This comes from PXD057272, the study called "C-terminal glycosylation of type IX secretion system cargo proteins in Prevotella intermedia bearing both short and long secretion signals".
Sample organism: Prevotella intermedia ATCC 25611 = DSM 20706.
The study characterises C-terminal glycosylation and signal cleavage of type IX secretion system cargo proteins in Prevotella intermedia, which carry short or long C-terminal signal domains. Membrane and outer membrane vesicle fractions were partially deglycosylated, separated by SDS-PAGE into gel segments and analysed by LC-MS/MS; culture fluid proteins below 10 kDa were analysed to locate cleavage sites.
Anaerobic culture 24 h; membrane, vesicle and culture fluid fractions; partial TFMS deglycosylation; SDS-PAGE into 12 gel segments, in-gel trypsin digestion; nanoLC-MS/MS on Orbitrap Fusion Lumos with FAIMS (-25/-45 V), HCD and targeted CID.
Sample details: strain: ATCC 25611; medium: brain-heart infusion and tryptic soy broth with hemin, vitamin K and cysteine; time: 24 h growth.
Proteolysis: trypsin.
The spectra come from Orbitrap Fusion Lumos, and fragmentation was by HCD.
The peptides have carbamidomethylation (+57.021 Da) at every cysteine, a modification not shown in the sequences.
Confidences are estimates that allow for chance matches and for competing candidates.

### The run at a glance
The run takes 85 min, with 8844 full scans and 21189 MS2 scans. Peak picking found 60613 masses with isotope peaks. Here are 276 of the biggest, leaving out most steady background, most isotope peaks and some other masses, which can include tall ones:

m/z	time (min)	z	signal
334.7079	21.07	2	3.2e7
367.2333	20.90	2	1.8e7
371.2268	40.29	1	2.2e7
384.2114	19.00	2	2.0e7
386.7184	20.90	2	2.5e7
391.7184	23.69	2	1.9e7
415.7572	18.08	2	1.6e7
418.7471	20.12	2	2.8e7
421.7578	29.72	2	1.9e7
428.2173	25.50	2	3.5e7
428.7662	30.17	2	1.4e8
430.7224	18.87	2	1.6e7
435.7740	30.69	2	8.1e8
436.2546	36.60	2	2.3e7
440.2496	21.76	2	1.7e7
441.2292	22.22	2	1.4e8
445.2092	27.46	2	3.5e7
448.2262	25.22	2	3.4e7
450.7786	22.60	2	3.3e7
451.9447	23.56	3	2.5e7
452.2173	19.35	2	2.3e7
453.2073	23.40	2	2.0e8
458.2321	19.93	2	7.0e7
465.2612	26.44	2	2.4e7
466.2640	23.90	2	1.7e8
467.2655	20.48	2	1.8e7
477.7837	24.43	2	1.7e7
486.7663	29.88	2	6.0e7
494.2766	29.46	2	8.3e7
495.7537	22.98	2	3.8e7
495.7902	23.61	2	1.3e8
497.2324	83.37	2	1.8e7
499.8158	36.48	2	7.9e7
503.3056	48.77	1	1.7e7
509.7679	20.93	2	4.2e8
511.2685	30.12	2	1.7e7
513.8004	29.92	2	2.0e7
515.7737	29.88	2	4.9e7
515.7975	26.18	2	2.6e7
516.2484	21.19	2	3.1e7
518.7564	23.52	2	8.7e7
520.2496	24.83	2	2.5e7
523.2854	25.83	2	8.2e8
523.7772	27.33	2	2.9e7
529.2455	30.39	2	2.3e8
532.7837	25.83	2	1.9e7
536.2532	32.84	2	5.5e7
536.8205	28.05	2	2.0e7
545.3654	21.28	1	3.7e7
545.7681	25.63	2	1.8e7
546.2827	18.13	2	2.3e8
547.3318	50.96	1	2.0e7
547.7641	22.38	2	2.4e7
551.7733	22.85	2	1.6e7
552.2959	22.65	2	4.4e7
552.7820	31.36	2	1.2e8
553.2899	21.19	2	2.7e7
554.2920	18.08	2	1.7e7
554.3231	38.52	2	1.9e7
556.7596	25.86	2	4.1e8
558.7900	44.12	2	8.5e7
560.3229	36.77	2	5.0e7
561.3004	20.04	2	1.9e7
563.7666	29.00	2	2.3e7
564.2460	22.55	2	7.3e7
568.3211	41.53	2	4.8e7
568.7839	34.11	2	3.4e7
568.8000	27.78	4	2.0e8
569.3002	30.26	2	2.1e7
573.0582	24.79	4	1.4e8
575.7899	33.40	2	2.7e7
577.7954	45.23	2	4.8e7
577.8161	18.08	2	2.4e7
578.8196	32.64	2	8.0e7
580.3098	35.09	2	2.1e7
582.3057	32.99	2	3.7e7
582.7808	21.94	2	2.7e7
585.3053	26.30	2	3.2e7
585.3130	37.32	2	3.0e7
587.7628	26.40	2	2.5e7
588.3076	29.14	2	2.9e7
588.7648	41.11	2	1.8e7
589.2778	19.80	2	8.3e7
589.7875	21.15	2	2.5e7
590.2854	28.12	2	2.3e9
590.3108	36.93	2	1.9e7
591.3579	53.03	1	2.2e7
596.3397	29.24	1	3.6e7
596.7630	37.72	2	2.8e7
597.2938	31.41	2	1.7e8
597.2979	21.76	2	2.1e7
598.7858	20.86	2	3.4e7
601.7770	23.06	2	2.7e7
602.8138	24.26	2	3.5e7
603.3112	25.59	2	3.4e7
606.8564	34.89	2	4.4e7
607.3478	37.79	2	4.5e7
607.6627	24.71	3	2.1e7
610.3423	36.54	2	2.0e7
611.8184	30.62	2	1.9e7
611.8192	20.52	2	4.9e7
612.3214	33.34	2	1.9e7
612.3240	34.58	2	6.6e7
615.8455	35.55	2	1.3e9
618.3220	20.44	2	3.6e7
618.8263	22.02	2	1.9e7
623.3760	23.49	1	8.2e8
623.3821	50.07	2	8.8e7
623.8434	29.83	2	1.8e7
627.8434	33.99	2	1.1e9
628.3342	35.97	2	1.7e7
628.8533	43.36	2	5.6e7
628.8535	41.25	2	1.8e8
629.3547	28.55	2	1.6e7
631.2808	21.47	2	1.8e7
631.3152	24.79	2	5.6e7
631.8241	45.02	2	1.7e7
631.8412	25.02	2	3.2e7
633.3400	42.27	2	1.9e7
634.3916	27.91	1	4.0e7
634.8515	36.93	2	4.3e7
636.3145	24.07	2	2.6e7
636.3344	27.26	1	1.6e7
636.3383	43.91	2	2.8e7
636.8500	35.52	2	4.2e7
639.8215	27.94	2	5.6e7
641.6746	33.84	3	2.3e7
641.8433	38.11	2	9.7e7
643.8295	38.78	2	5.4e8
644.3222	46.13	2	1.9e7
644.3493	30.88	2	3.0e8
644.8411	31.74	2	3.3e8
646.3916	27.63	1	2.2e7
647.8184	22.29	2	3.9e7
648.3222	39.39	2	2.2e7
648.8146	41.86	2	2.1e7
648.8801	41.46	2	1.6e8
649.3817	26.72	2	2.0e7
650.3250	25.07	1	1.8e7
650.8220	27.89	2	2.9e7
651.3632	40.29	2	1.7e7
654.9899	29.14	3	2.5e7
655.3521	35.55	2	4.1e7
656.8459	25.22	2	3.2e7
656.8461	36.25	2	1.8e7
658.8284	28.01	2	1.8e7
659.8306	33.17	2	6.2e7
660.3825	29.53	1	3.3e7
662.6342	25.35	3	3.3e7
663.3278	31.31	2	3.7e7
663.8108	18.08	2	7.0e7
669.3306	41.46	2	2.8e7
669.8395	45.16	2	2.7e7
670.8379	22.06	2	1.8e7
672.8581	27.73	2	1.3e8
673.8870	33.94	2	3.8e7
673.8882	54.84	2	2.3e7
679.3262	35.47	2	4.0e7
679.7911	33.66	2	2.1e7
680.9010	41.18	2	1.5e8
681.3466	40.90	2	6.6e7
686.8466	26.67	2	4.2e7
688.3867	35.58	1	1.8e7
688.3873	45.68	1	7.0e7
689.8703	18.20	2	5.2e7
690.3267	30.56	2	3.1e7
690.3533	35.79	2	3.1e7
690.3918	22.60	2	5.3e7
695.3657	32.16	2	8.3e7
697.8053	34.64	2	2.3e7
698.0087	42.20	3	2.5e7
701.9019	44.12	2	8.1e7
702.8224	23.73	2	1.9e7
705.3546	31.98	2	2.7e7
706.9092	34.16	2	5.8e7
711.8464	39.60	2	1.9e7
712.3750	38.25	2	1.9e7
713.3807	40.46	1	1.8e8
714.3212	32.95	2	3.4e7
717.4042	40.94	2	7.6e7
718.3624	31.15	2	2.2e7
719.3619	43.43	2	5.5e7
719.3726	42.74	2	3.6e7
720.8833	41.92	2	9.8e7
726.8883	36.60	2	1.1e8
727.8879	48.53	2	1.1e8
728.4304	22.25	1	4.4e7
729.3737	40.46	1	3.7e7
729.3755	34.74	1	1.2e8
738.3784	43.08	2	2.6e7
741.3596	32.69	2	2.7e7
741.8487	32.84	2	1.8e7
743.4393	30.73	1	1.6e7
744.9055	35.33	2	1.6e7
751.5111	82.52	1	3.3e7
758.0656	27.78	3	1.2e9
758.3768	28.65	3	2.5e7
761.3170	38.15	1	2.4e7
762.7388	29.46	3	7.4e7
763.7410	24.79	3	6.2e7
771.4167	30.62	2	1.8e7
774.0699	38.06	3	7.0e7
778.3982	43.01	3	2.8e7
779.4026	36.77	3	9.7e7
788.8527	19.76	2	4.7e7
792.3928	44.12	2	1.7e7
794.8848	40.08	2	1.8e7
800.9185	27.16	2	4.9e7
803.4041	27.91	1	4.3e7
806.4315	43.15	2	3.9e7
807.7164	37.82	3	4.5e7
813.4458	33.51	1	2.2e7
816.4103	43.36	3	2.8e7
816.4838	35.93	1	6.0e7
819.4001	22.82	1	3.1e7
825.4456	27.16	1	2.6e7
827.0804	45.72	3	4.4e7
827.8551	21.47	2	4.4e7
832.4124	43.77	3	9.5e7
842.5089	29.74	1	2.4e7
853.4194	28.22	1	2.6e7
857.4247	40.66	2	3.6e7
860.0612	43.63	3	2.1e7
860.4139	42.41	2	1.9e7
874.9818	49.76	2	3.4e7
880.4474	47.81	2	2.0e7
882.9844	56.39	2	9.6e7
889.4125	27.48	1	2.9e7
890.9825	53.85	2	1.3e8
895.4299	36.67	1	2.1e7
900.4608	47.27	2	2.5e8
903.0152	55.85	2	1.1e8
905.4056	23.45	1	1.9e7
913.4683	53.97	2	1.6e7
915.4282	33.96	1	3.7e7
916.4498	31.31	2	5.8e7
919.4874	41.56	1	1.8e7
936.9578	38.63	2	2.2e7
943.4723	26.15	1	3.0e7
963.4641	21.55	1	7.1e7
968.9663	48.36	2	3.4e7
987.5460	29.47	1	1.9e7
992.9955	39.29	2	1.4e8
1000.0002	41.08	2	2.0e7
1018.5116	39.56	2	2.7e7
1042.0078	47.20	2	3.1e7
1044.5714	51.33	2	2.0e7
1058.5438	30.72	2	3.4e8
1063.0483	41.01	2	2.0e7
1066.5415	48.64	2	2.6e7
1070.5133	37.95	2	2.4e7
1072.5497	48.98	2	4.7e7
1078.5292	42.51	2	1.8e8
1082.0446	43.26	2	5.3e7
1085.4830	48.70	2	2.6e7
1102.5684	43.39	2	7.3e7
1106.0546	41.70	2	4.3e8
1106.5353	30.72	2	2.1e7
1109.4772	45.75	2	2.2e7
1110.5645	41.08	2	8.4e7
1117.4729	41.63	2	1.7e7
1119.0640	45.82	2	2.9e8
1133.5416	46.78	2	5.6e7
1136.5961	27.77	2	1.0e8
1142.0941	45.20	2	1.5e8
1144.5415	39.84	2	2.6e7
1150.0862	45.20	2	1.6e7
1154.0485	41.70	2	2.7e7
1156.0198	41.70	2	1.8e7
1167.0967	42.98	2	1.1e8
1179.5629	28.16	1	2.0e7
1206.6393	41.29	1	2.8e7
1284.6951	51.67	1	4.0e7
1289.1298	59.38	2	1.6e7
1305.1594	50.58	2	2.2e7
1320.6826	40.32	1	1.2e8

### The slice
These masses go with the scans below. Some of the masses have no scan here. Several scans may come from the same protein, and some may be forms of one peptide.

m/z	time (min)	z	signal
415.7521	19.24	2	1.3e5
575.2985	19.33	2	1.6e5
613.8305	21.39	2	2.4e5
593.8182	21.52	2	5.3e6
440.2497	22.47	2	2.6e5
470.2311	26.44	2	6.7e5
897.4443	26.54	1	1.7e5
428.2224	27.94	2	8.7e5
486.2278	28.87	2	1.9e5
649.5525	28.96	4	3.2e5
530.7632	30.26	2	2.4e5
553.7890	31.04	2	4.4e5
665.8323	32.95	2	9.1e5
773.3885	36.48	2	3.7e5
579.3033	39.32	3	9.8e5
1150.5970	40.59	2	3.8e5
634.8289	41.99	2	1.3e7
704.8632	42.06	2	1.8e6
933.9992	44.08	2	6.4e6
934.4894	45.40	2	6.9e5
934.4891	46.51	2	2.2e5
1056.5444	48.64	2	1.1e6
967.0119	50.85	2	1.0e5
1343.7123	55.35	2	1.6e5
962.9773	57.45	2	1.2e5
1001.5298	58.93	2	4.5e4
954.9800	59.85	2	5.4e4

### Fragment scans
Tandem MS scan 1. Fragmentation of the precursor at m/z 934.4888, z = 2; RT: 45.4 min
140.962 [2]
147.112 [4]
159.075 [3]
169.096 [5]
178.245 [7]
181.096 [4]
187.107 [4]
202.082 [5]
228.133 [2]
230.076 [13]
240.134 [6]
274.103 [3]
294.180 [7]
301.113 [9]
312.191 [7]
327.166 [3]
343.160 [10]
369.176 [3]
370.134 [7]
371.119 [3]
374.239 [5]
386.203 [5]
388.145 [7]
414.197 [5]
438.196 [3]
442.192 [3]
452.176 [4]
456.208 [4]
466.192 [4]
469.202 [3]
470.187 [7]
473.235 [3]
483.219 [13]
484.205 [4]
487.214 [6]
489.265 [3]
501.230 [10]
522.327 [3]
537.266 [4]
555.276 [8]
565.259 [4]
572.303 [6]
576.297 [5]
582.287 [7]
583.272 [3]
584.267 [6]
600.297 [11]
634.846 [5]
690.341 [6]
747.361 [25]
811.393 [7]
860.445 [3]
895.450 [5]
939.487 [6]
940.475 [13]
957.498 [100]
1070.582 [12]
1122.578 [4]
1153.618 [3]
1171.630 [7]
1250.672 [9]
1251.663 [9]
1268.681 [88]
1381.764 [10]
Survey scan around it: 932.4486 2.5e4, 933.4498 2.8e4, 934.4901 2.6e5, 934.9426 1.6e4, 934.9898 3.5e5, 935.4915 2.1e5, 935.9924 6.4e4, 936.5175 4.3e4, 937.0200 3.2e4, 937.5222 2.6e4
Peak identities: 147.112: y1, 159.075: int(SA), 169.096: b2-H2O, 187.107: b2, 202.082: int(NS), 228.133: int(NL), 230.076: int(N(deam)N), 240.134: b3-H2O, 274.103: int(SAN(deam)), 294.180: int(LPT-H2O), 301.113: int(AN(deam)N), 312.191: int(LPT), 343.160: int(N(deam)NL), 374.239: y3, 388.145: int(SAN(deam)N), 414.197: int(AN(deam)NL), 469.202: b5-H2O, 470.187: b5-NH3, 487.214: b5, 489.265: y4, 522.327: int(PTLPI), 572.303: a6, 576.297: y5, 582.287: b6-H2O, 583.272: b6-NH3, 584.267: int(PIGNSD), 600.297: b6, 634.846: y12²⁺, 690.341: y6, 747.361: y7, 860.445: y8, 939.487: y9-H2O, 940.475: y9-NH3, 957.498: y9, 1070.582: y10, 1153.618: y11-H2O, 1171.630: y11, 1250.672: y12-H2O, 1251.663: y12-NH3, 1268.681: y12, 1381.764: y13
First choice: VSAN(deam)NLPTLPIGNSDNLK
Confidence: likely
Alternatives: VSANN(deam)LPTLPIGNSDNLK [long shot]

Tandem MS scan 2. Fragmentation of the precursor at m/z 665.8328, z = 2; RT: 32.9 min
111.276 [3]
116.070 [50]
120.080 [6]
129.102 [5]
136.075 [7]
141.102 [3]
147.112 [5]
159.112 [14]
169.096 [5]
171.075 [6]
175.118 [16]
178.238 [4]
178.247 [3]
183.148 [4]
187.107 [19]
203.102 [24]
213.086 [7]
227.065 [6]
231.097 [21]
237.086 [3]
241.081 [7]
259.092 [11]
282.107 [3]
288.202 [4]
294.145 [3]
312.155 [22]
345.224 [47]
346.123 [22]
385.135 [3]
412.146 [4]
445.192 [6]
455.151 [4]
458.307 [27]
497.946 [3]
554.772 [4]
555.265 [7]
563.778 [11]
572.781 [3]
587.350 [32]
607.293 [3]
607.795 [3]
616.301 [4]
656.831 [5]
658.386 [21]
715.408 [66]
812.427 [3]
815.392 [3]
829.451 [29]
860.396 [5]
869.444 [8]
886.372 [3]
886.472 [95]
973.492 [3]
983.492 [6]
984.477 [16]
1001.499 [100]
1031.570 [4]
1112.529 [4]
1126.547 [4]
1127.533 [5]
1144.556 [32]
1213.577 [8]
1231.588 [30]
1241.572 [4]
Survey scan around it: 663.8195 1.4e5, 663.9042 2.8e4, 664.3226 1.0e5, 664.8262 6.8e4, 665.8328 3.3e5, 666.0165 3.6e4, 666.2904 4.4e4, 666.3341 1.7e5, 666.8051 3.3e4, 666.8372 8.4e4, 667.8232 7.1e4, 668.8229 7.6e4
Peak identities: 159.112: a2, 169.096: b2-H2O, 175.118: y1, 187.107: b2, 203.102: int(SE(me)-CO), 213.086: int(SE(me)-H2O), 231.097: int(SE(me)), 241.081: int(E(me)D-H2O), 259.092: int(E(me)D), 288.202: y2, 312.155: b3-H2O, 345.224: y3, 346.123: int(SE(me)D), 445.192: b4, 458.307: y4, 563.778: y11-H2O²⁺, 572.781: y11²⁺, 587.350: y5, 607.293: y12-H2O²⁺, 607.795: y12-H2O²⁺ M+1, 616.301: y12²⁺, 656.831: precursor-H2O²⁺, 658.386: y6, 715.408: y7, 812.427: y8-NH3, 829.451: y8, 869.444: y9-NH3, 886.472: y9, 983.492: y10-H2O, 984.477: y10-NH3, 1001.499: y10, 1126.547: y11-H2O, 1127.533: y11-NH3, 1144.556: y11, 1213.577: y12-H2O, 1231.588: y12
First choice: VSE(me)DGNGAEIGLR
Confidence: very likely

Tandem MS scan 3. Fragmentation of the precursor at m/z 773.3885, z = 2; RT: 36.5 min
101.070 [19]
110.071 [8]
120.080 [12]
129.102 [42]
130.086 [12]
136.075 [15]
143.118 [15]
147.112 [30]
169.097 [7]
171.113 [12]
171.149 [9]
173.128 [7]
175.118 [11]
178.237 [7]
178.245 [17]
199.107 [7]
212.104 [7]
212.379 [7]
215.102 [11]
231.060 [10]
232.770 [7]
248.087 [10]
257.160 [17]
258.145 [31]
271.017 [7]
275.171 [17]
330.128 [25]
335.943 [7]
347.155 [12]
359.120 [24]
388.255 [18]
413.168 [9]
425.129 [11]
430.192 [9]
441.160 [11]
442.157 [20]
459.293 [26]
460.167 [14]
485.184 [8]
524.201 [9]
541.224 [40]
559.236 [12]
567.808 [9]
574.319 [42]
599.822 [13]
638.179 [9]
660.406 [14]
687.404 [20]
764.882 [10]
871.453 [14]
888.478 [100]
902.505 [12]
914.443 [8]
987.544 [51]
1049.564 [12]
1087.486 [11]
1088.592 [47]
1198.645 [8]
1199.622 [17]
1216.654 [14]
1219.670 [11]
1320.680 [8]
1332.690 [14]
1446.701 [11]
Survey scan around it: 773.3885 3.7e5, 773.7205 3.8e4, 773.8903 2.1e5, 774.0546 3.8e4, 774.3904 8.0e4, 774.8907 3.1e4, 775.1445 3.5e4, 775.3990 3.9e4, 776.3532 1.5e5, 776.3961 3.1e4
Peak identities: 101.070: Q immonium, 129.102: y1-H2O, 130.086: y1-NH3, 147.112: y1, 215.102: b2, 231.060: int(N(deam)D), 257.160: y2-H2O, 258.145: y2-NH3, 275.171: y2, 330.128: b3, 359.120: int(N(deam)DQ), 388.255: y3, 430.192: int(NSID), 441.160: b4-NH3, 459.293: y4, 460.167: int(N(deam)DQT), 541.224: b5-H2O, 559.236: b5, 574.319: y5, 599.822: y11-H2O²⁺, 687.404: y6, 764.882: precursor-NH3²⁺, 871.453: y8-NH3, 888.478: y8, 987.544: y9, 1087.486: b10, 1088.592: y10, 1198.645: y11-H2O, 1199.622: y11-NH3, 1216.654: y11, 1446.701: y13
First choice: VN(deam)DQTVNSIDALQK
Confidence: near certain

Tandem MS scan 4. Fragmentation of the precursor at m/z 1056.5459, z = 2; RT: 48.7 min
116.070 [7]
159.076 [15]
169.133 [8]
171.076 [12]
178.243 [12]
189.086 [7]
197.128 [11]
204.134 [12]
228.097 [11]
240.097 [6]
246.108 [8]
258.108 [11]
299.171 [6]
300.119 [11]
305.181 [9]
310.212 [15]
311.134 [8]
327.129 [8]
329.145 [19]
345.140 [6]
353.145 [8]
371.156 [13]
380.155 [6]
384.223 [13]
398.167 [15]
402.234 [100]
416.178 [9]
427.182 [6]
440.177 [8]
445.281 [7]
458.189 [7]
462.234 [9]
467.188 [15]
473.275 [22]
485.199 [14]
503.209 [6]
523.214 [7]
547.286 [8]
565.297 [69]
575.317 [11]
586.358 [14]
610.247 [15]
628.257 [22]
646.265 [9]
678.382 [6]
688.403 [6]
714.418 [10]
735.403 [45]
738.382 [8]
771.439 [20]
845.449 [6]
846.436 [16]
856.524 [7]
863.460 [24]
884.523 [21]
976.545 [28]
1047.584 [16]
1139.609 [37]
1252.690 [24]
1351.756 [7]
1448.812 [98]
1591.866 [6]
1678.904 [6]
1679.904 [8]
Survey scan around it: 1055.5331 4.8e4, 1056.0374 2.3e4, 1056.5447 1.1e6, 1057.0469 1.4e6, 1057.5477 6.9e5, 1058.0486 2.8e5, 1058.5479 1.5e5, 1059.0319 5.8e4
Peak identities: 159.076: b2, 169.133: int(PV-CO), 171.076: int(ST-H2O), 189.086: int(ST), 197.128: int(PV), 204.134: y2, 228.097: b3-H2O, 246.108: b3, 299.171: int(IQG), 305.181: y3, 310.212: int(PVL), 329.145: b4-H2O, 384.223: y4-H2O, 402.234: y4, 416.178: b5-H2O, 462.234: int(YIQG), 473.275: int(PVLY), 503.209: b6-H2O, 547.286: y5-H2O, 565.297: y5, 586.358: int(PVLYI), 646.265: b7-H2O, 678.382: y6, 714.418: int(PVLYIQ), 735.403: y7, 845.449: y8-H2O, 846.436: y8-NH3, 863.460: y8, 976.545: y9, 1139.609: y10, 1252.690: y11, 1351.756: y12, 1448.812: y13, 1591.866: y14, 1678.904: y15, 1679.904: y15 M+1
First choice: SASTSSE(me)PVLYIQGIYPTGK
Confidence: very likely

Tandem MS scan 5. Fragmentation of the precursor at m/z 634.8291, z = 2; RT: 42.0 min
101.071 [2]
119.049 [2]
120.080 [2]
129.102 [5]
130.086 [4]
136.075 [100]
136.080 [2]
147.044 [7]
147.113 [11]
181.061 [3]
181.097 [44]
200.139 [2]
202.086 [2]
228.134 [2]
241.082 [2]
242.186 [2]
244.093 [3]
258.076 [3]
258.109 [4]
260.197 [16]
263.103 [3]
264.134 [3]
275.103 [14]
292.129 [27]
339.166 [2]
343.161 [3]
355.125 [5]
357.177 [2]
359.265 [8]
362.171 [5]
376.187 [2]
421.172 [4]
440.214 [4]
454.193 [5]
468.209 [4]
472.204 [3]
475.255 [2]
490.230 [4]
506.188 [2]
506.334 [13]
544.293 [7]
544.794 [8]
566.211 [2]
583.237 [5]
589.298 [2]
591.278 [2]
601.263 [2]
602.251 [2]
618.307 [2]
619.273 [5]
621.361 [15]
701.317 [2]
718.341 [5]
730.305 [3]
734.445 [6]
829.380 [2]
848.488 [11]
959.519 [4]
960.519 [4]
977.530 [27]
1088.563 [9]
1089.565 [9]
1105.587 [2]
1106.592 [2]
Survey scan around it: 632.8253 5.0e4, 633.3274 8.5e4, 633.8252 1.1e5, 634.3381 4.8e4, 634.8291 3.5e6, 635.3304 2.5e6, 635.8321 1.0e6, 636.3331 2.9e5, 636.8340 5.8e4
Peak identities: 101.071: Q immonium, 120.080: F immonium, 129.102: y1-H2O, 130.086: y1-NH3, 136.075: Y immonium, 147.113: y1, 200.139: int(NI-CO), 228.134: int(NI), 242.186: y2-H2O, 244.093: int(EN), 258.109: int(QE), 260.197: y2, 263.103: int(DF), 264.134: a2, 275.103: b2-NH3, 292.129: b2, 339.166: int(ENI-H2O), 343.161: int(NID), 357.177: int(ENI), 359.265: y3, 362.171: int(DFV), 376.187: int(IDF), 421.172: b3, 472.204: int(ENID), 475.255: int(IDFV), 490.230: int(NIDF), 506.334: y4, 544.293: y9-H2O²⁺, 544.794: y9-H2O²⁺ M+1, 621.361: y5, 734.445: y6, 848.488: y7, 959.519: y8-H2O, 960.519: y8-H2O M+1, 977.530: y8, 1088.563: y9-NH3, 1089.565: y9-NH3 M+1, 1105.587: y9, 1106.592: y9 M+1
First choice: YQENIDFVLK
Confidence: near certain

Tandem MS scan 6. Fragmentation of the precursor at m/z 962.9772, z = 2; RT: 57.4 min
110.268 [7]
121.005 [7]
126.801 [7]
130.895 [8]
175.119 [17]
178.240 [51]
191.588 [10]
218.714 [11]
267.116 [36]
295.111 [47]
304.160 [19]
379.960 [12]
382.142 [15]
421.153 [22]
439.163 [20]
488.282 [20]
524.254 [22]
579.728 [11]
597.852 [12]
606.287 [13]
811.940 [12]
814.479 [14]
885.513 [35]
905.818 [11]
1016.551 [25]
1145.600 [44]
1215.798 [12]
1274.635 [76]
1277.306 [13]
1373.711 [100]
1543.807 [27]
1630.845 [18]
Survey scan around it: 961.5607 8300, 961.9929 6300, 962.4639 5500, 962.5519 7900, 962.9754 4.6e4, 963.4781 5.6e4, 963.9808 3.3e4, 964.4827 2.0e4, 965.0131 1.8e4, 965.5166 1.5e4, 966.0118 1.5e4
Peak identities: 175.119: y1, 267.116: a2, 295.111: b2, 304.160: y2, 382.142: b3, 421.153: b4-H2O, 439.163: b4, 488.282: y4, 814.479: y7, 885.513: y8, 1016.551: y9, 1145.600: y10, 1274.635: y11, 1373.711: y12, 1543.807: y14, 1630.845: y15
First choice: M(ox)FSGIVEEMAQVVAIER
Confidence: near certain

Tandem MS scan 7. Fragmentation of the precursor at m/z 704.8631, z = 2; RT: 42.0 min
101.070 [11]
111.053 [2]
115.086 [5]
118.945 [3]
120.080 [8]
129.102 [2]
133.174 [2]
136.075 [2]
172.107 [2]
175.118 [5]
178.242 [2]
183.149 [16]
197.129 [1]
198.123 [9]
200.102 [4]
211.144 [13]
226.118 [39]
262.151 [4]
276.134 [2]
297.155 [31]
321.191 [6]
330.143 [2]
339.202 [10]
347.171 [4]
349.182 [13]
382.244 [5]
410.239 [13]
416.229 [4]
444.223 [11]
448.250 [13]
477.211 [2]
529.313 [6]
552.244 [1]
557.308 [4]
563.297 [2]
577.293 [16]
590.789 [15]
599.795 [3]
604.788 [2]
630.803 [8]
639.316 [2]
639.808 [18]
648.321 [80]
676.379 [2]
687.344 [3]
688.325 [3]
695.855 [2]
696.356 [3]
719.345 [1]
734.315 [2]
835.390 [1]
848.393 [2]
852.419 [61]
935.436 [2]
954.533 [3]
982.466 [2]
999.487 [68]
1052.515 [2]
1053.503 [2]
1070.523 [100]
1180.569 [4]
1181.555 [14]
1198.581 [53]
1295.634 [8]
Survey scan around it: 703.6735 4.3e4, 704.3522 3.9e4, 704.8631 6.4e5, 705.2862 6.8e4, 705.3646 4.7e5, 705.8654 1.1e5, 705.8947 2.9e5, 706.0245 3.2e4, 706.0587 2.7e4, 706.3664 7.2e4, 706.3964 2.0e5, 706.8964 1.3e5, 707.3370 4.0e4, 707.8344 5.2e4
Peak identities: 101.070: Q immonium, 120.080: F immonium, 172.107: int(QA-CO), 175.118: y1, 183.149: a2, 198.123: int(PQ-CO), 200.102: int(QA), 211.144: b2, 226.118: int(PQ), 262.151: y2, 276.134: int(FQ), 297.155: int(PQA), 321.191: b3-H2O, 339.202: b3, 347.171: int(QAF), 349.182: y3, 382.244: a4, 410.239: b4, 444.223: int(PQAF), 448.250: y4, 529.313: a5, 552.244: int(FFQE), 557.308: b5, 577.293: y5, 590.789: y10-H2O²⁺, 599.795: y10²⁺, 639.316: y11-H2O²⁺, 639.808: y11-NH3²⁺, 648.321: y11²⁺, 687.344: b6-NH3, 688.325: y6-NH3, 695.855: precursor-H2O²⁺, 696.356: precursor-NH3²⁺, 719.345: int(PQAFFQ), 835.390: y7-NH3, 852.419: y7, 982.466: y8-NH3, 999.487: y8, 1052.515: y9-H2O, 1053.503: y9-NH3, 1070.523: y9, 1180.569: y10-H2O, 1181.555: y10-NH3, 1198.581: y10, 1295.634: y11
First choice: LPQAFFQEVSSR
Confidence: near certain

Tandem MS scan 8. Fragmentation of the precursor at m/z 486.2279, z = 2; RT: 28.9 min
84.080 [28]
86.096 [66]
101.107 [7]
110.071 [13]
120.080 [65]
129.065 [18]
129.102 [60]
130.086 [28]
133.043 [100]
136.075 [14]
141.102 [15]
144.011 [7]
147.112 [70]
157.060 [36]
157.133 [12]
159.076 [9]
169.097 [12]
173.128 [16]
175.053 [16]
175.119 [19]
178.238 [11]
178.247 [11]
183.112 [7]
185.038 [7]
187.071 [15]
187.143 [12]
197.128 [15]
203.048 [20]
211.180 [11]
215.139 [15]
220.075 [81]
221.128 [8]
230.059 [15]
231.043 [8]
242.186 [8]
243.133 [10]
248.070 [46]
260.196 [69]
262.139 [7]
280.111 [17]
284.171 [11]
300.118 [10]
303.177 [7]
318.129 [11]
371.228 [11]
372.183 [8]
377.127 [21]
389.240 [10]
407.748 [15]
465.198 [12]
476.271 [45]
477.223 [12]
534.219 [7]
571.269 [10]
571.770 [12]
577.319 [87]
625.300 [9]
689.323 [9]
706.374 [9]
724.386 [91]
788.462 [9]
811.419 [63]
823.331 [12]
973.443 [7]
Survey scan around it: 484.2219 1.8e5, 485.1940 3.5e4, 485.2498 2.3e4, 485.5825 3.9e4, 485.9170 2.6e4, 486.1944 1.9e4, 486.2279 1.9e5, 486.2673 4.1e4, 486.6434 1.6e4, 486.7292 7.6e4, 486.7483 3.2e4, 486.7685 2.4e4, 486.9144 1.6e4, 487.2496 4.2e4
Peak identities: 84.080: K-NH3 immonium, 86.096: L/I immonium, 101.107: K immonium, 120.080: F immonium, 129.102: y1-H2O, 130.086: y1-NH3, 133.043: a1, 147.112: y1, 215.139: int(EL-CO), 220.075: a2, 230.059: b2-H2O, 242.186: y2-H2O, 243.133: int(EL), 248.070: b2, 260.196: y2, 300.118: int(TSE-H2O), 318.129: int(TSE), 371.228: y3-H2O, 377.127: b3-H2O, 389.240: y3, 465.198: int(FTSE), 476.271: y4, 477.223: precursor-H2O²⁺, 577.319: y5, 706.374: y6-H2O, 724.386: y6, 811.419: y7
First choice: CSFTSELK
Confidence: near certain

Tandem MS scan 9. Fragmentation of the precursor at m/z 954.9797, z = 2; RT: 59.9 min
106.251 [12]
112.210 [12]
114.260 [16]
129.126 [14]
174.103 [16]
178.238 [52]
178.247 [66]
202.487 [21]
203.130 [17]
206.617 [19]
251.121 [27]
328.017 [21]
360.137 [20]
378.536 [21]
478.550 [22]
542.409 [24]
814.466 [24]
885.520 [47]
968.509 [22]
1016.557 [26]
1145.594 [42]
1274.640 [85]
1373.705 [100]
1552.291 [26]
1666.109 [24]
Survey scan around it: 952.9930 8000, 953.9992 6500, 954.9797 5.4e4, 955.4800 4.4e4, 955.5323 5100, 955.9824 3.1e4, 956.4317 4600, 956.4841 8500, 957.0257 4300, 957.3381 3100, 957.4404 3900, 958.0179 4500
Against scan 6, this peptide measures about 16.00 Da lighter. Shared peaks include that scan's y7, y8, y9, y10, y11 and y12.
Peak identities: 251.121: a2, 814.466: y7, 885.520: y8, 1016.557: y9, 1145.594: y10, 1274.640: y11, 1373.705: y12
First choice: MFSGIVEEMAQVVAIER
Confidence: very likely

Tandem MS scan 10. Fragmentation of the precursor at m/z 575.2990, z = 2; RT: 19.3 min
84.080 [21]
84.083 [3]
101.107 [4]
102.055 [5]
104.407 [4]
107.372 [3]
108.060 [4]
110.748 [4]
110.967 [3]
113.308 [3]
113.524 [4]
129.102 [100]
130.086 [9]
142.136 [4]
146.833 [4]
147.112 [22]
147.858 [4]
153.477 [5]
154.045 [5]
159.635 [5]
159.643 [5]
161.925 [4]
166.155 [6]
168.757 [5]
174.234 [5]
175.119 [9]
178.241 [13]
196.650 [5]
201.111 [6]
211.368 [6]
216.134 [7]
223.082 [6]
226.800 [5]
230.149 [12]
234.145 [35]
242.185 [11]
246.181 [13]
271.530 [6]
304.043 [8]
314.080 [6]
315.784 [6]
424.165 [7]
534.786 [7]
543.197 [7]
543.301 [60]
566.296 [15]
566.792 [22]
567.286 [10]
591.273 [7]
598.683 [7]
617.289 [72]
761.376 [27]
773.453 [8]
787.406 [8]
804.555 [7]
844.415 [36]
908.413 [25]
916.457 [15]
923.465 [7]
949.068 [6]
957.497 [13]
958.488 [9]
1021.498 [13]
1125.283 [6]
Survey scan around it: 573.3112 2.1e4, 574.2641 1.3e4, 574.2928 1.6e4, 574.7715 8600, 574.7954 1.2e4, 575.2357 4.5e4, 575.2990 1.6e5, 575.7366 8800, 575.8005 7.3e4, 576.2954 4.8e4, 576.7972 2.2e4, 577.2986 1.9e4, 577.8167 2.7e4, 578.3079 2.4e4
Peak identities: 84.080: K-NH3 immonium, 101.107: a1, 102.055: E immonium, 129.102: y1-H2O, 130.086: y1-NH3, 147.112: y1, 216.134: y2-H2O, 234.145: y2, 242.185: b2, 543.301: precursor-CH4SO²⁺, 566.296: precursor-H2O²⁺, 566.792: precursor-NH3²⁺, 591.273: y5, 761.376: y7, 787.406: b7, 844.415: y8-CH4SO, 908.413: y8, 916.457: b8, 957.497: y9-CH4SO, 1021.498: y9
First choice: KLM(ox)GINNESK
Confidence: near certain

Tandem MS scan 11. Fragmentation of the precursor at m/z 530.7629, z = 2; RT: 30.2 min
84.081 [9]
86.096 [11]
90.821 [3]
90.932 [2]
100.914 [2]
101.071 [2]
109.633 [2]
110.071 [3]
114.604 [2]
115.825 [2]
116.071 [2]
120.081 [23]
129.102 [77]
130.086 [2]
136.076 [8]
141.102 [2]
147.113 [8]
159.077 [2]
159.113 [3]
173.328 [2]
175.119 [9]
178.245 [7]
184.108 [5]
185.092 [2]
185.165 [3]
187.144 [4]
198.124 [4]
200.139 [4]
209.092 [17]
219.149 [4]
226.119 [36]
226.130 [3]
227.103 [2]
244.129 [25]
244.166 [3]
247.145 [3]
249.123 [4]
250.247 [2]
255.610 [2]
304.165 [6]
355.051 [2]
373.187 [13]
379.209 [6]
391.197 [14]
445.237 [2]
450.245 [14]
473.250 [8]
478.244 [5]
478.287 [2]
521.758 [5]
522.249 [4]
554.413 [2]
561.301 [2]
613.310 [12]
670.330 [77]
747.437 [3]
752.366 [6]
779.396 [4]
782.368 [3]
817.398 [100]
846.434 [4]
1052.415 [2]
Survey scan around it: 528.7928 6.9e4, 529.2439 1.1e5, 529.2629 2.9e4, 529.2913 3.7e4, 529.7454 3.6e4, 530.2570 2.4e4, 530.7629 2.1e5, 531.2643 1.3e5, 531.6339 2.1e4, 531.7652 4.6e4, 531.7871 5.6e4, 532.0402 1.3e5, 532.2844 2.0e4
Peak identities: 84.081: K-NH3 immonium, 120.081: F immonium, 136.076: Y immonium, 175.119: y1, 226.119: b2-H2O, 227.103: b2-NH3, 244.129: b2, 373.187: b3-H2O, 379.209: y3, 391.197: b3, 450.245: y4, 473.250: y8²⁺, 521.758: precursor-H2O²⁺, 522.249: precursor-NH3²⁺, 613.310: y5, 670.330: y6, 817.398: y7
First choice: DKFGYAGFR
Confidence: near certain

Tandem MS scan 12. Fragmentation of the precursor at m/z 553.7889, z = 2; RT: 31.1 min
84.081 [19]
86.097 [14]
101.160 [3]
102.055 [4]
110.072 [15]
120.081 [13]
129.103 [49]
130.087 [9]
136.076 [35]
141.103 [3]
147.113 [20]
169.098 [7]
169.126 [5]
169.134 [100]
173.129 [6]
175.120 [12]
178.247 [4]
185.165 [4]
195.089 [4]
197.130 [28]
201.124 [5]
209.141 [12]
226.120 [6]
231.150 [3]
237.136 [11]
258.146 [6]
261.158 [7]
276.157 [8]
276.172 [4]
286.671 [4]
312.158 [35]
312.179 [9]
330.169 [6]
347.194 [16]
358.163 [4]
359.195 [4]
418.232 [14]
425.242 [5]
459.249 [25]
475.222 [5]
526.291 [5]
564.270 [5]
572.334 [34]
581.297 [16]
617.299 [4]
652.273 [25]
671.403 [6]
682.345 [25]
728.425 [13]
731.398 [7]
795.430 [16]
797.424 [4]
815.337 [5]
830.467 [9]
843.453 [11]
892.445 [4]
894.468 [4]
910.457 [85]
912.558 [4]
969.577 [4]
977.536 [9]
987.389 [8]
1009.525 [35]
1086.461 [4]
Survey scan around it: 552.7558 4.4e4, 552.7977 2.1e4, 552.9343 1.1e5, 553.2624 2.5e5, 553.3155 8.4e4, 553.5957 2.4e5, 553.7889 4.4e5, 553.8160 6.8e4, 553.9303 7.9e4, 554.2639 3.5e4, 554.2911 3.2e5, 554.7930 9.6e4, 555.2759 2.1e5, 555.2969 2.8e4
Peak identities: 84.081: K-NH3 immonium, 86.097: L/I immonium, 102.055: E immonium, 129.103: y1-H2O, 130.087: y1-NH3, 136.076: Y immonium, 147.113: y1, 169.134: a2, 197.130: b2, 258.146: y2-H2O, 276.157: y2, 312.158: b3, 330.169: y3-NH3, 347.194: y3, 418.232: y4, 425.242: b4, 526.291: b5, 564.270: y5-NH3, 581.297: y5, 682.345: y6, 795.430: y7, 892.445: y8-H2O, 910.457: y8, 1009.525: y9
First choice: PVDLTYAAEK
Confidence: near certain

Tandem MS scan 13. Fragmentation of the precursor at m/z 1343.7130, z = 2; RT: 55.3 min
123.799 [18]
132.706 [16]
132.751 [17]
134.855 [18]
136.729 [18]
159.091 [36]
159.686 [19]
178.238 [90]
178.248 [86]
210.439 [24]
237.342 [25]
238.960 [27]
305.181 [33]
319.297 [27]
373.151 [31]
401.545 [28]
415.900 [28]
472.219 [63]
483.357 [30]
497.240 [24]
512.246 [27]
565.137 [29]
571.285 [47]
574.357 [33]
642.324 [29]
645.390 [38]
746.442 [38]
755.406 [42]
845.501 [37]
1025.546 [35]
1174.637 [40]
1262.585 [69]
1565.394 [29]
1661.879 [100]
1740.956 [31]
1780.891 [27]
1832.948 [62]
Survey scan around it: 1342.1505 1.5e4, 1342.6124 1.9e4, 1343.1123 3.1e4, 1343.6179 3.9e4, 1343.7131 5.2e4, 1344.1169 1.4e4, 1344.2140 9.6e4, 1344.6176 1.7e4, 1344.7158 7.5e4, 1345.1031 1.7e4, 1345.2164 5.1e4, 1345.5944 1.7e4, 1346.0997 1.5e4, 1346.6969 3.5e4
Peak identities: 159.091: W immonium, 305.181: y3, 373.151: int(GEW), 472.219: b4, 571.285: b5, 574.357: y6, 645.390: y7, 746.442: y8, 755.406: b7, 845.501: y9, 1025.546: b10, 1174.637: y12, 1661.879: y16, 1832.948: y18
First choice: VGEWVIAVGNPYNLNNTVTAGIVSAK
Confidence: very likely

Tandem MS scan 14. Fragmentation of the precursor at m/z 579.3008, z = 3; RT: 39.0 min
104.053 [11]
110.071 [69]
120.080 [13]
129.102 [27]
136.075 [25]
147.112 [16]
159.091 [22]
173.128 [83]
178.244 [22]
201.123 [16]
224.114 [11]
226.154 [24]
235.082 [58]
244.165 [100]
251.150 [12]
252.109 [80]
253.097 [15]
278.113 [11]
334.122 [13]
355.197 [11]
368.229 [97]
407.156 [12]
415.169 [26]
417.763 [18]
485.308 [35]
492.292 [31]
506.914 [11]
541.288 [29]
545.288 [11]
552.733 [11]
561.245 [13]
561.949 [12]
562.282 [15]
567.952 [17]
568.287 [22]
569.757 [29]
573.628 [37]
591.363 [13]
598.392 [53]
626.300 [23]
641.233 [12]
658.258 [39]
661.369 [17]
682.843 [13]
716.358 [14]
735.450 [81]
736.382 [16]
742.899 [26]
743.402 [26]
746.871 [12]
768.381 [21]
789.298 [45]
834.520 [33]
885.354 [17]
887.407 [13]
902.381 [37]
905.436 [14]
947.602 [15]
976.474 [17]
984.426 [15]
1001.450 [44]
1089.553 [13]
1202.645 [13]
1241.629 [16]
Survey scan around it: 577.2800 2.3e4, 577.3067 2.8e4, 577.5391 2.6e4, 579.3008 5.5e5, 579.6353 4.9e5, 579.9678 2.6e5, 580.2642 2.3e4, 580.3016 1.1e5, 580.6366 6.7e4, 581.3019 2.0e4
Peak identities: 104.053: M immonium, 110.071: H immonium, 129.102: y1-H2O, 136.075: Y immonium, 147.112: y1, 224.114: a2, 226.154: y2-H2O, 235.082: b2-NH3, 244.165: y2, 251.150: int(HL), 252.109: b2, 278.113: int(YN), 355.197: y3-NH3, 368.229: y6²⁺, 407.156: int(YNE), 415.169: b3, 417.763: y7²⁺, 485.308: y4, 492.292: int(HLLQ), 541.288: y13³⁺, 561.245: b9-NH3²⁺, 569.757: b9²⁺, 573.628: precursor-NH3³⁺, 598.392: y5, 626.300: b10²⁺, 641.233: b5-NH3, 658.258: b5, 661.369: y11²⁺, 682.843: b11²⁺, 735.450: y6, 742.899: y12²⁺, 743.402: y12²⁺ M+1, 746.871: b12²⁺, 789.298: b6, 834.520: y7, 885.354: b7-NH3, 902.381: b7, 947.602: y8, 984.426: b8-NH3, 1001.450: b8
First choice: NHYNEMLVHLLQPK
Confidence: near certain
Likely also present: TVWM(ox)LLAFAEHHHK [z=3] - 201.123: b2, 905.436: y7, 976.474: y8, 1089.553: y9, 1202.645: y10

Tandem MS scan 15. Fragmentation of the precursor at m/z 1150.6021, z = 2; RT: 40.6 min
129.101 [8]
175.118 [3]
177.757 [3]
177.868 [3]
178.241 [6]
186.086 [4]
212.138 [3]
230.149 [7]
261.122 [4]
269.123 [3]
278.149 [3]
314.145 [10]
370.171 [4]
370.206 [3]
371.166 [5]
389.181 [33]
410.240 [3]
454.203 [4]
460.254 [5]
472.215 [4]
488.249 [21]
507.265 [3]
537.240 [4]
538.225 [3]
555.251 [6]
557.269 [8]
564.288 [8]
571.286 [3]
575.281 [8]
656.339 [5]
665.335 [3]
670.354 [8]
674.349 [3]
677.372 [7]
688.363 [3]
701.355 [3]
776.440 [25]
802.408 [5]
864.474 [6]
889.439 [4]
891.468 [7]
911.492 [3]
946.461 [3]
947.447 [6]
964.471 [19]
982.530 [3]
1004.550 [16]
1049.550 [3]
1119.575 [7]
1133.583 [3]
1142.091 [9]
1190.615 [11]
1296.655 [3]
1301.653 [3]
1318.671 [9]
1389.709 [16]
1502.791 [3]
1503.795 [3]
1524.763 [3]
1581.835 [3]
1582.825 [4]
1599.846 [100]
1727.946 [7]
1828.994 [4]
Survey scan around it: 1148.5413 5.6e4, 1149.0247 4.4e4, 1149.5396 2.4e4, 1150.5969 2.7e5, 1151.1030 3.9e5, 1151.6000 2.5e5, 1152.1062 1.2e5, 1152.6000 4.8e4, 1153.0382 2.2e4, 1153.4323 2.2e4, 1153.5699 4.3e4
Peak identities: 175.118: y1, 186.086: b2, 212.138: int(TK-H2O), 230.149: int(TK), 314.145: b3, 371.166: b4, 410.240: int(PIAQ), 454.203: b5-H2O, 472.215: b5, 507.265: y4, 555.251: b6-H2O, 564.288: y5, 677.372: y6, 701.355: b7, 776.440: y7, 864.474: y16²⁺, 891.468: y8, 911.492: b9, 982.530: b10, 1004.550: y9, 1049.550: y20-NH3²⁺, 1119.575: y10, 1142.091: precursor-NH3²⁺, 1190.615: y11, 1296.655: b13, 1301.653: y12-NH3, 1318.671: y12, 1389.709: y13, 1502.791: y14, 1503.795: y14 M+1, 1524.763: b15, 1581.835: y15-H2O, 1582.825: y15-NH3, 1599.846: y15, 1727.946: y16, 1828.994: y17
First choice: NAQGTTKPIAQADIDVLGGQFR
Confidence: near certain

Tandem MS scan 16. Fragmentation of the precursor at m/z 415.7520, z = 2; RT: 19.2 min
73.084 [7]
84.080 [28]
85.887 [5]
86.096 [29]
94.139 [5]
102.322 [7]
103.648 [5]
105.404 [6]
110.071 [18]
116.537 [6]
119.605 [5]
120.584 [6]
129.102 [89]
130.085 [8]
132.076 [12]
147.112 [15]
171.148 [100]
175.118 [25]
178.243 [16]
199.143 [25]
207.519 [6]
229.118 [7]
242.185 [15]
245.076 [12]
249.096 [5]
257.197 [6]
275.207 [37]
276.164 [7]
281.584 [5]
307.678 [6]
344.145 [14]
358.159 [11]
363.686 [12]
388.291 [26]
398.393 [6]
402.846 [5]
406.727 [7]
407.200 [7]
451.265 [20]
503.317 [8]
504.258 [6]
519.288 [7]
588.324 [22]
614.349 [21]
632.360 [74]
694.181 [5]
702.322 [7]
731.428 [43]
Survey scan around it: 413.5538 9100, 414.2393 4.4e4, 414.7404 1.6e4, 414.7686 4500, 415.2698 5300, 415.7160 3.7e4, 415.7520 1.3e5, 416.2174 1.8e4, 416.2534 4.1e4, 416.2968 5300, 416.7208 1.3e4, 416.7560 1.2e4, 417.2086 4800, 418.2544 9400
Peak identities: 84.080: K-NH3 immonium, 86.096: L/I immonium, 129.102: y1-H2O, 130.085: y1-NH3, 147.112: y1, 171.148: a2, 199.143: b2, 229.118: int(VE), 242.185: int(IK), 245.076: int(ED), 257.197: y2-H2O, 275.207: y2, 307.678: y5-H2O²⁺, 344.145: int(VED), 358.159: int(EDI), 388.291: y3, 503.317: y4, 614.349: y5-H2O, 632.360: y5, 731.428: y6
First choice: VVEDIKK
Confidence: near certain

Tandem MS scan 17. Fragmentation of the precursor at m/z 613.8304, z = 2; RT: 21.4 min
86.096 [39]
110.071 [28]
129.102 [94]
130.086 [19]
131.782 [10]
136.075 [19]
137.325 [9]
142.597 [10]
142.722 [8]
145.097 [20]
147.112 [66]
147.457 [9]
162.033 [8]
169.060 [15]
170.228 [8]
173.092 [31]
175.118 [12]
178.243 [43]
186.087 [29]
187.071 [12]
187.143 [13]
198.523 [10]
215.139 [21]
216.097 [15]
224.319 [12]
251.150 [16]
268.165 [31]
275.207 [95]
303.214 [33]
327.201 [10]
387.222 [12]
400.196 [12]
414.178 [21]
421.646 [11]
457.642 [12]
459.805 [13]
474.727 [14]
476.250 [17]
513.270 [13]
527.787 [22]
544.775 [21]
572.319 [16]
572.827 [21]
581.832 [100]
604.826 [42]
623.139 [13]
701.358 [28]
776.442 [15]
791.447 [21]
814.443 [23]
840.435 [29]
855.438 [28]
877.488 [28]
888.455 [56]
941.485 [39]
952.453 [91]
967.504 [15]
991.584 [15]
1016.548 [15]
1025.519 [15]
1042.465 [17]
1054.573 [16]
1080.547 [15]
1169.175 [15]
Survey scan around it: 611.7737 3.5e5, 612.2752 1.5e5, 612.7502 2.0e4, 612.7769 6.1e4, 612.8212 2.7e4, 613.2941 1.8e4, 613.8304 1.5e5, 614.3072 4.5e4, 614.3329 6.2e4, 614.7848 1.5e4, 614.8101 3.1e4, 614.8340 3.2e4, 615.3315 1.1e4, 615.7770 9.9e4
Peak identities: 86.096: L/I immonium, 129.102: y1-H2O, 130.086: y1-NH3, 145.097: a2, 147.112: y1, 173.092: b2, 268.165: b3-H2O, 275.207: y2, 387.222: b4, 527.787: y8²⁺, 581.832: precursor-CH4SO²⁺, 604.826: precursor-H2O²⁺, 776.442: y6-CH4SO, 840.435: y6, 877.488: y7-CH4SO, 888.455: b8-CH4SO, 941.485: y7, 952.453: b8, 1016.548: b9-CH4SO, 1054.573: y8, 1080.547: b9
First choice: ATITFM(ox)RDKK
Confidence: near certain

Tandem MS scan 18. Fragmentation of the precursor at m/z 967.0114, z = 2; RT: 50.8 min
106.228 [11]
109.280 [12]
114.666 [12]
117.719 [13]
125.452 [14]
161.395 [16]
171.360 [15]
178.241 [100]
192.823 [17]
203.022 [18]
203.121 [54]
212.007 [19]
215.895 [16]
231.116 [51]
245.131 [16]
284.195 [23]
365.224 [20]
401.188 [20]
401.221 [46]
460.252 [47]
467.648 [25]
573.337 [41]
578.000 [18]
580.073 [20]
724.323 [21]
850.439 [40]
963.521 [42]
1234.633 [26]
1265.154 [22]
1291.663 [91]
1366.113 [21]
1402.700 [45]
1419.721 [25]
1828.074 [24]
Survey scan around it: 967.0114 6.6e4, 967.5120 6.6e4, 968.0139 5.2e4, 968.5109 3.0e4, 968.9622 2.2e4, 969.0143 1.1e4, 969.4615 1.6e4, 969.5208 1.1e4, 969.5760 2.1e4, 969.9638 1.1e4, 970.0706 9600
Peak identities: 203.121: a2, 231.116: b2, 245.131: int(ML), 284.195: int(LGI), 401.221: b4, 460.252: y4, 573.337: y5, 850.439: y7, 963.521: y8, 1234.633: y11, 1291.663: y12, 1402.700: y13-NH3, 1419.721: y13
First choice: VMLGIQGGDVLNYINAQK
Confidence: near certain

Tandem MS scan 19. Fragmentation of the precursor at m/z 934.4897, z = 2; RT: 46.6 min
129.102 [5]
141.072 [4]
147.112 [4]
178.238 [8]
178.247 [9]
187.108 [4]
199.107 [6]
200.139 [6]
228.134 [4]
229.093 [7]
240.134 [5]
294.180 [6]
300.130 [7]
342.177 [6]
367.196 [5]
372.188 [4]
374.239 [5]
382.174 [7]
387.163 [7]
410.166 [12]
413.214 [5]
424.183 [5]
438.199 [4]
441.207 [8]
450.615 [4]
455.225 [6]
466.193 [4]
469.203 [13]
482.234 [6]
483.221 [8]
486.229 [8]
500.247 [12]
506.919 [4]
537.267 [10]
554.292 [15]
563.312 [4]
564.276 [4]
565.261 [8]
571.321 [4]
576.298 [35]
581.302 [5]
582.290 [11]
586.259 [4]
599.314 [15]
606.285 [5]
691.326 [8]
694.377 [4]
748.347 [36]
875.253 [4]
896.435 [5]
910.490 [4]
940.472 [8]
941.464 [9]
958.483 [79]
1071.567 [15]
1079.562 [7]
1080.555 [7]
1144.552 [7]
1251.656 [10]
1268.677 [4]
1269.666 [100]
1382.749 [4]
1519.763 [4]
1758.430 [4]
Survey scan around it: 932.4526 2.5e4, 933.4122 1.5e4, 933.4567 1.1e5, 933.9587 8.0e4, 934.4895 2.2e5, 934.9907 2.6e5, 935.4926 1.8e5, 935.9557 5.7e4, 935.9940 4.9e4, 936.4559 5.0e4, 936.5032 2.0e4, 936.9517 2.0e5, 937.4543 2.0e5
Peak identities: 129.102: y1-H2O, 147.112: y1, 187.108: b2, 199.107: int(PT), 200.139: int(NL-CO), 228.134: int(NL), 229.093: int(NN), 240.134: b3-H2O, 300.130: int(ANN), 342.177: int(NNL), 372.188: b4, 374.239: y3, 387.163: int(SANN), 413.214: int(ANNL), 469.203: b5-NH3, 486.229: b5, 571.321: a6, 576.298: y5, 581.302: b6-H2O, 582.290: b6-NH3, 599.314: b6, 691.326: y6, 748.347: y7, 910.490: b9, 940.472: y9-H2O, 941.464: y9-NH3, 958.483: y9, 1071.567: y10, 1251.656: y12-H2O, 1269.666: y12, 1382.749: y13
First choice: VSANNLPTLPIGN(deam)SDNLK
Confidence: near certain

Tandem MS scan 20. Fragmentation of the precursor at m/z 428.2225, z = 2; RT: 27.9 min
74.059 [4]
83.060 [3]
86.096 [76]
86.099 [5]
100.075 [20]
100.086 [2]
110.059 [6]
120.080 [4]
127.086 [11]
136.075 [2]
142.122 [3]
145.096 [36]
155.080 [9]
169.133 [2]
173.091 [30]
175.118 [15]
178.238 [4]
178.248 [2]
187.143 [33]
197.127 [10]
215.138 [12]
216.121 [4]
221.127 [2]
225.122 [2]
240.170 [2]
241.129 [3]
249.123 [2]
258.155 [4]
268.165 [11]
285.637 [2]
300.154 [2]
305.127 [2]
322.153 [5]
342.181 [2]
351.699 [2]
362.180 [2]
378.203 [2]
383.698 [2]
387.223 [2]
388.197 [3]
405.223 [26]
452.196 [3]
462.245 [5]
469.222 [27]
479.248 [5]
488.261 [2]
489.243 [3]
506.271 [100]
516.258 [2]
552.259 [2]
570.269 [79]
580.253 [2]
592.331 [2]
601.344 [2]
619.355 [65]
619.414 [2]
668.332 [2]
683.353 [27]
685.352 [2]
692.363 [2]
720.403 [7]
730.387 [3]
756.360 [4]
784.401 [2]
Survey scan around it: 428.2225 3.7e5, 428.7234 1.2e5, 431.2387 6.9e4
Relative to scan 17, this peptide measures about 371.22 Da lighter. Shared peaks include scan 17's b2 and b4. Shifted by that mass, divided by the ion's charge: that scan's y6 to 469.222 (y3 here), y7 to 570.269 (y4 here), y8 to 683.353 (y5 here), y8²⁺ to 342.181 (y5²⁺ here).
Peak identities: 74.059: T immonium, 86.096: L/I immonium, 120.080: F immonium, 145.096: a2, 155.080: b2-H2O, 173.091: b2, 175.118: y1, 187.143: int(TI-CO), 197.127: int(TI-H2O), 215.138: int(TI), 221.127: int(TF-CO), 249.123: int(TF), 258.155: y2-CH4SO, 268.165: b3-H2O, 285.637: y4²⁺, 305.127: y2-NH3, 322.153: y2, 342.181: y5²⁺, 383.698: y6-H2O²⁺, 387.223: b4, 405.223: y3-CH4SO, 452.196: y3-NH3, 469.222: y3, 506.271: y4-CH4SO, 552.259: y4-H2O, 570.269: y4, 619.355: y5-CH4SO, 683.353: y5, 720.403: y6-CH4SO, 784.401: y6
First choice: ATITFM(ox)R
Confidence: near certain

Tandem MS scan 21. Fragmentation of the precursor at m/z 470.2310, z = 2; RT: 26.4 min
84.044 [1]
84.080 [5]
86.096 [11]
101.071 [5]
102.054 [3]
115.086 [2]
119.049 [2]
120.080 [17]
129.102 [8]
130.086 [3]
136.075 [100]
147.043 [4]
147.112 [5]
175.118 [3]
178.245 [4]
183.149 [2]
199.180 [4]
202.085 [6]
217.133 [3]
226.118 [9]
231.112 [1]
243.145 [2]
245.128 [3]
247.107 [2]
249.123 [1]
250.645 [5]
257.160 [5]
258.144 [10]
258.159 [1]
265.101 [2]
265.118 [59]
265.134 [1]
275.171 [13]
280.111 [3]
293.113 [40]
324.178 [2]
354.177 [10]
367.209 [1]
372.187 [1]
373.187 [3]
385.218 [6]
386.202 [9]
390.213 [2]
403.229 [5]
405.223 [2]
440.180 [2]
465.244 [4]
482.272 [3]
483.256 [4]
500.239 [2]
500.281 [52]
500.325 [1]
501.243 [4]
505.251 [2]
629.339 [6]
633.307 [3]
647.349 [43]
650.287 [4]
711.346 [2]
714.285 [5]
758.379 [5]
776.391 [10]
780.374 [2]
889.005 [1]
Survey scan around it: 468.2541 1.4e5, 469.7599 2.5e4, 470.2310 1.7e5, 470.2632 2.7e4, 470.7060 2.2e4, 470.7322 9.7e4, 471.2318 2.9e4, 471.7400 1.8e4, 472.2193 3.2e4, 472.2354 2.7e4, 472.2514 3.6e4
Peak identities: 84.044: E-H2O immonium, 84.080: K-NH3 immonium, 101.071: Q immonium, 102.054: E immonium, 120.080: F immonium, 129.102: y1-H2O, 130.086: y1-NH3, 136.075: Y immonium, 147.112: y1, 217.133: int(FP-CO), 226.118: int(PQ), 245.128: int(FP), 250.645: y4²⁺, 257.160: y2-H2O, 258.144: y2-NH3, 265.118: a2, 275.171: y2, 293.113: b2, 324.178: y5²⁺, 354.177: int(PQQ), 373.187: int(FPQ), 385.218: y3-H2O, 386.202: y3-NH3, 403.229: y3, 440.180: b3, 482.272: y4-H2O, 483.256: y4-NH3, 500.281: y4, 501.243: int(FPQQ), 647.349: y5, 758.379: y6-H2O, 776.391: y6
First choice: YEFPQQK
Confidence: near certain

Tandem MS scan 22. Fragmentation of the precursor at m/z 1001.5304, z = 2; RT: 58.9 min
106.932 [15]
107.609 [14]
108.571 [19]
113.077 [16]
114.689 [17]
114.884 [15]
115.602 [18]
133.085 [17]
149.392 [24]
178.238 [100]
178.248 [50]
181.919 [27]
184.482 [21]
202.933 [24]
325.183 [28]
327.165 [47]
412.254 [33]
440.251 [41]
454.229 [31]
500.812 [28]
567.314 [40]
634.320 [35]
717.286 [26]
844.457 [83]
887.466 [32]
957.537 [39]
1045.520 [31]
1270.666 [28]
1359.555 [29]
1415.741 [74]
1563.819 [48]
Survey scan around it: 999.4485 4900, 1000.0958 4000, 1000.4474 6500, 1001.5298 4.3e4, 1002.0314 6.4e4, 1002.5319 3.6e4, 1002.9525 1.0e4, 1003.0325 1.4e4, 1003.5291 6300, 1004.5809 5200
Peak identities: 325.183: int(PIN), 327.165: b4, 412.254: a5, 440.251: b5, 454.229: int(PINE), 567.314: int(PINEI), 634.320: y5, 844.457: y7, 957.537: y8, 1045.520: b10, 1415.741: y12
First choice: TPAGLFTEVELPINEIMK
Confidence: very likely

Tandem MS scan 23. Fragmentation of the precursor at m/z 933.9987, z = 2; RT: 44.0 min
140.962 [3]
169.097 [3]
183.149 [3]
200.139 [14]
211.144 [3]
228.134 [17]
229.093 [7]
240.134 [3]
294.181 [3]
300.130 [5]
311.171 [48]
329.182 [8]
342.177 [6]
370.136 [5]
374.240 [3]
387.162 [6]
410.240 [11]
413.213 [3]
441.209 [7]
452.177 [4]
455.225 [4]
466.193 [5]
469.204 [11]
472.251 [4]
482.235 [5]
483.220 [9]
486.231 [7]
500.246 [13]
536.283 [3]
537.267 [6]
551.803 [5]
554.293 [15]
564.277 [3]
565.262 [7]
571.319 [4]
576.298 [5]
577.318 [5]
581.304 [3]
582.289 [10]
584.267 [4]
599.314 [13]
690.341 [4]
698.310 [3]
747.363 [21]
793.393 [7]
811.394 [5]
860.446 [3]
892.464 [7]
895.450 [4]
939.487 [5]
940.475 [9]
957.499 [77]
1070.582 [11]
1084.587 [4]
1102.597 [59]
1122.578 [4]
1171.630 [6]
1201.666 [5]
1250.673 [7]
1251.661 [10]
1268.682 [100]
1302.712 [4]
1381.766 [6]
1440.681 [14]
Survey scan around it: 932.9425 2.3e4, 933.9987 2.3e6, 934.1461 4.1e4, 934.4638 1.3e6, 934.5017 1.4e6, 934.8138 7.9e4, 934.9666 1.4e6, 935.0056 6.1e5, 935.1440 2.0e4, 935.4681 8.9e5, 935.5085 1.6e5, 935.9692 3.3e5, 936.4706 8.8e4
Against scan 19, the neutral mass is about 0.98 Da lighter. Shared peaks include scan 19's b5, b6, y3 and y5. Shifted by that mass: that scan's y6 to 690.341, y7 to 747.363, y9 to 957.499, y10 to 1070.582, y12 to 1268.682.
Peak identities: 169.097: b2-H2O, 183.149: int(LP-CO), 200.139: int(NL-CO), 211.144: int(LP), 228.134: int(NL), 229.093: int(NN), 240.134: b3-H2O, 300.130: int(ANN), 342.177: int(NNL), 374.240: y3, 387.162: int(SANN), 413.213: int(ANNL), 469.204: b5-NH3, 486.231: b5, 571.319: a6, 576.298: y5, 577.318: y11-H2O²⁺, 581.304: b6-H2O, 582.289: b6-NH3, 584.267: int(PIGNSD), 599.314: b6, 690.341: y6, 747.363: y7, 860.446: y8, 939.487: y9-H2O, 940.475: y9-NH3, 957.499: y9, 1070.582: y10, 1171.630: y11, 1250.673: y12-H2O, 1251.661: y12-NH3, 1268.682: y12, 1381.766: y13
First choice: VSANNLPTLPIGNSDNLK
Confidence: near certain

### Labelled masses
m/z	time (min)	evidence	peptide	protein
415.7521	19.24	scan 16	VVEDIKK	Deoxyribonuclease HsdR (A0A2G9IG64)
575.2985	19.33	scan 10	KLM(ox)GINNESK	Alpha-amylase (A0A2G9IGI9)
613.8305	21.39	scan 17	ATITFM(ox)RDKK	Deoxyribonuclease HsdR (A0A2G9IG64)
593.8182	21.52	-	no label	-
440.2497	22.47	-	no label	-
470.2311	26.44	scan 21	YEFPQQK	Alpha-glucosidase (A0A2D3L7L8)
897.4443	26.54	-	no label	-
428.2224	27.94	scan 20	ATITFM(ox)R	Deoxyribonuclease HsdR (A0A2G9IG64)
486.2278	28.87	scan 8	CSFTSELK	Riboflavin synthase (A0A2M8TTI9)
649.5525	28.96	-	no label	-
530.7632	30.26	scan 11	DKFGYAGFR	Alpha-amylase (A0A2G9IGI9)
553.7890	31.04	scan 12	PVDLTYAAEK	Deoxyribonuclease HsdR (A0A2G9IG64)
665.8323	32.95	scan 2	VSE(me)DGNGAEIGLR	Deoxyribonuclease HsdR (A0A2G9IG64)
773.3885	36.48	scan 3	VN(deam)DQTVNSIDALQK	Deoxyribonuclease HsdR (A0A2G9IG64)
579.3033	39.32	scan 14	NHYNEMLVHLLQPK	Alpha-glucosidase (A0A2D3L7L8)
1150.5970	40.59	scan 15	NAQGTTKPIAQADIDVLGGQFR	Deoxyribonuclease HsdR (A0A2G9IG64)
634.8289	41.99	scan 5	YQENIDFVLK	Riboflavin synthase (A0A2M8TTI9)
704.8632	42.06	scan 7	LPQAFFQEVSSR	secY
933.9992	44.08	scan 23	VSANNLPTLPIGNSDNLK	Deoxyribonuclease HsdR (A0A2G9IG64)
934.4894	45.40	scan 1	VSAN(deam)NLPTLPIGNSDNLK (site uncertain)	Deoxyribonuclease HsdR (A0A2G9IG64)
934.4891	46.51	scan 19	VSANNLPTLPIGN(deam)SDNLK	Deoxyribonuclease HsdR (A0A2G9IG64)
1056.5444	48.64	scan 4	SASTSSE(me)PVLYIQGIYPTGK	Deoxyribonuclease HsdR (A0A2G9IG64)
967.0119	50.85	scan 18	VMLGIQGGDVLNYINAQK	Deoxyribonuclease HsdR (A0A2G9IG64)
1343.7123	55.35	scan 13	VGEWVIAVGNPYNLNNTVTAGIVSAK	Deoxyribonuclease HsdR (A0A2G9IG64)
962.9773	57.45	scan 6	M(ox)FSGIVEEMAQVVAIER	Riboflavin synthase (A0A2M8TTI9)
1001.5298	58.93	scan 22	TPAGLFTEVELPINEIMK	DUF4270 domain-containing protein (A0A2D3L8Y0)
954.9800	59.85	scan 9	MFSGIVEEMAQVVAIER	Riboflavin synthase (A0A2M8TTI9)

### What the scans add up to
- Scans 1, 2, 3, 4, 12, 13, 15, 16, 17, 18, 19, 20 and 23: 11 peptides of Deoxyribonuclease HsdR (CUC04_04645, A0A2G9IG64). These scans cover residues 40-49, 157-200, 265-271, 278-295, 314-326, 358-367, 377-398, 438-451 and 455-474 of its 484 residues.
- Scans 5, 6, 8 and 9: 3 peptides of Riboflavin synthase (CTM58_03595, A0A2M8TTI9). These scans cover residues 1-35 of its 201 residues.
- Scans 10 and 11: 2 peptides of Alpha-amylase (CUC04_05495, A0A2G9IGI9). These scans cover residues 201-209 and 359-368 of its 672 residues.
- Scans 14 and 21: 2 peptides of Alpha-glucosidase (CTM62_07370, A0A2D3L7L8). These scans cover residues 117-130 and 150-156 of its 733 residues.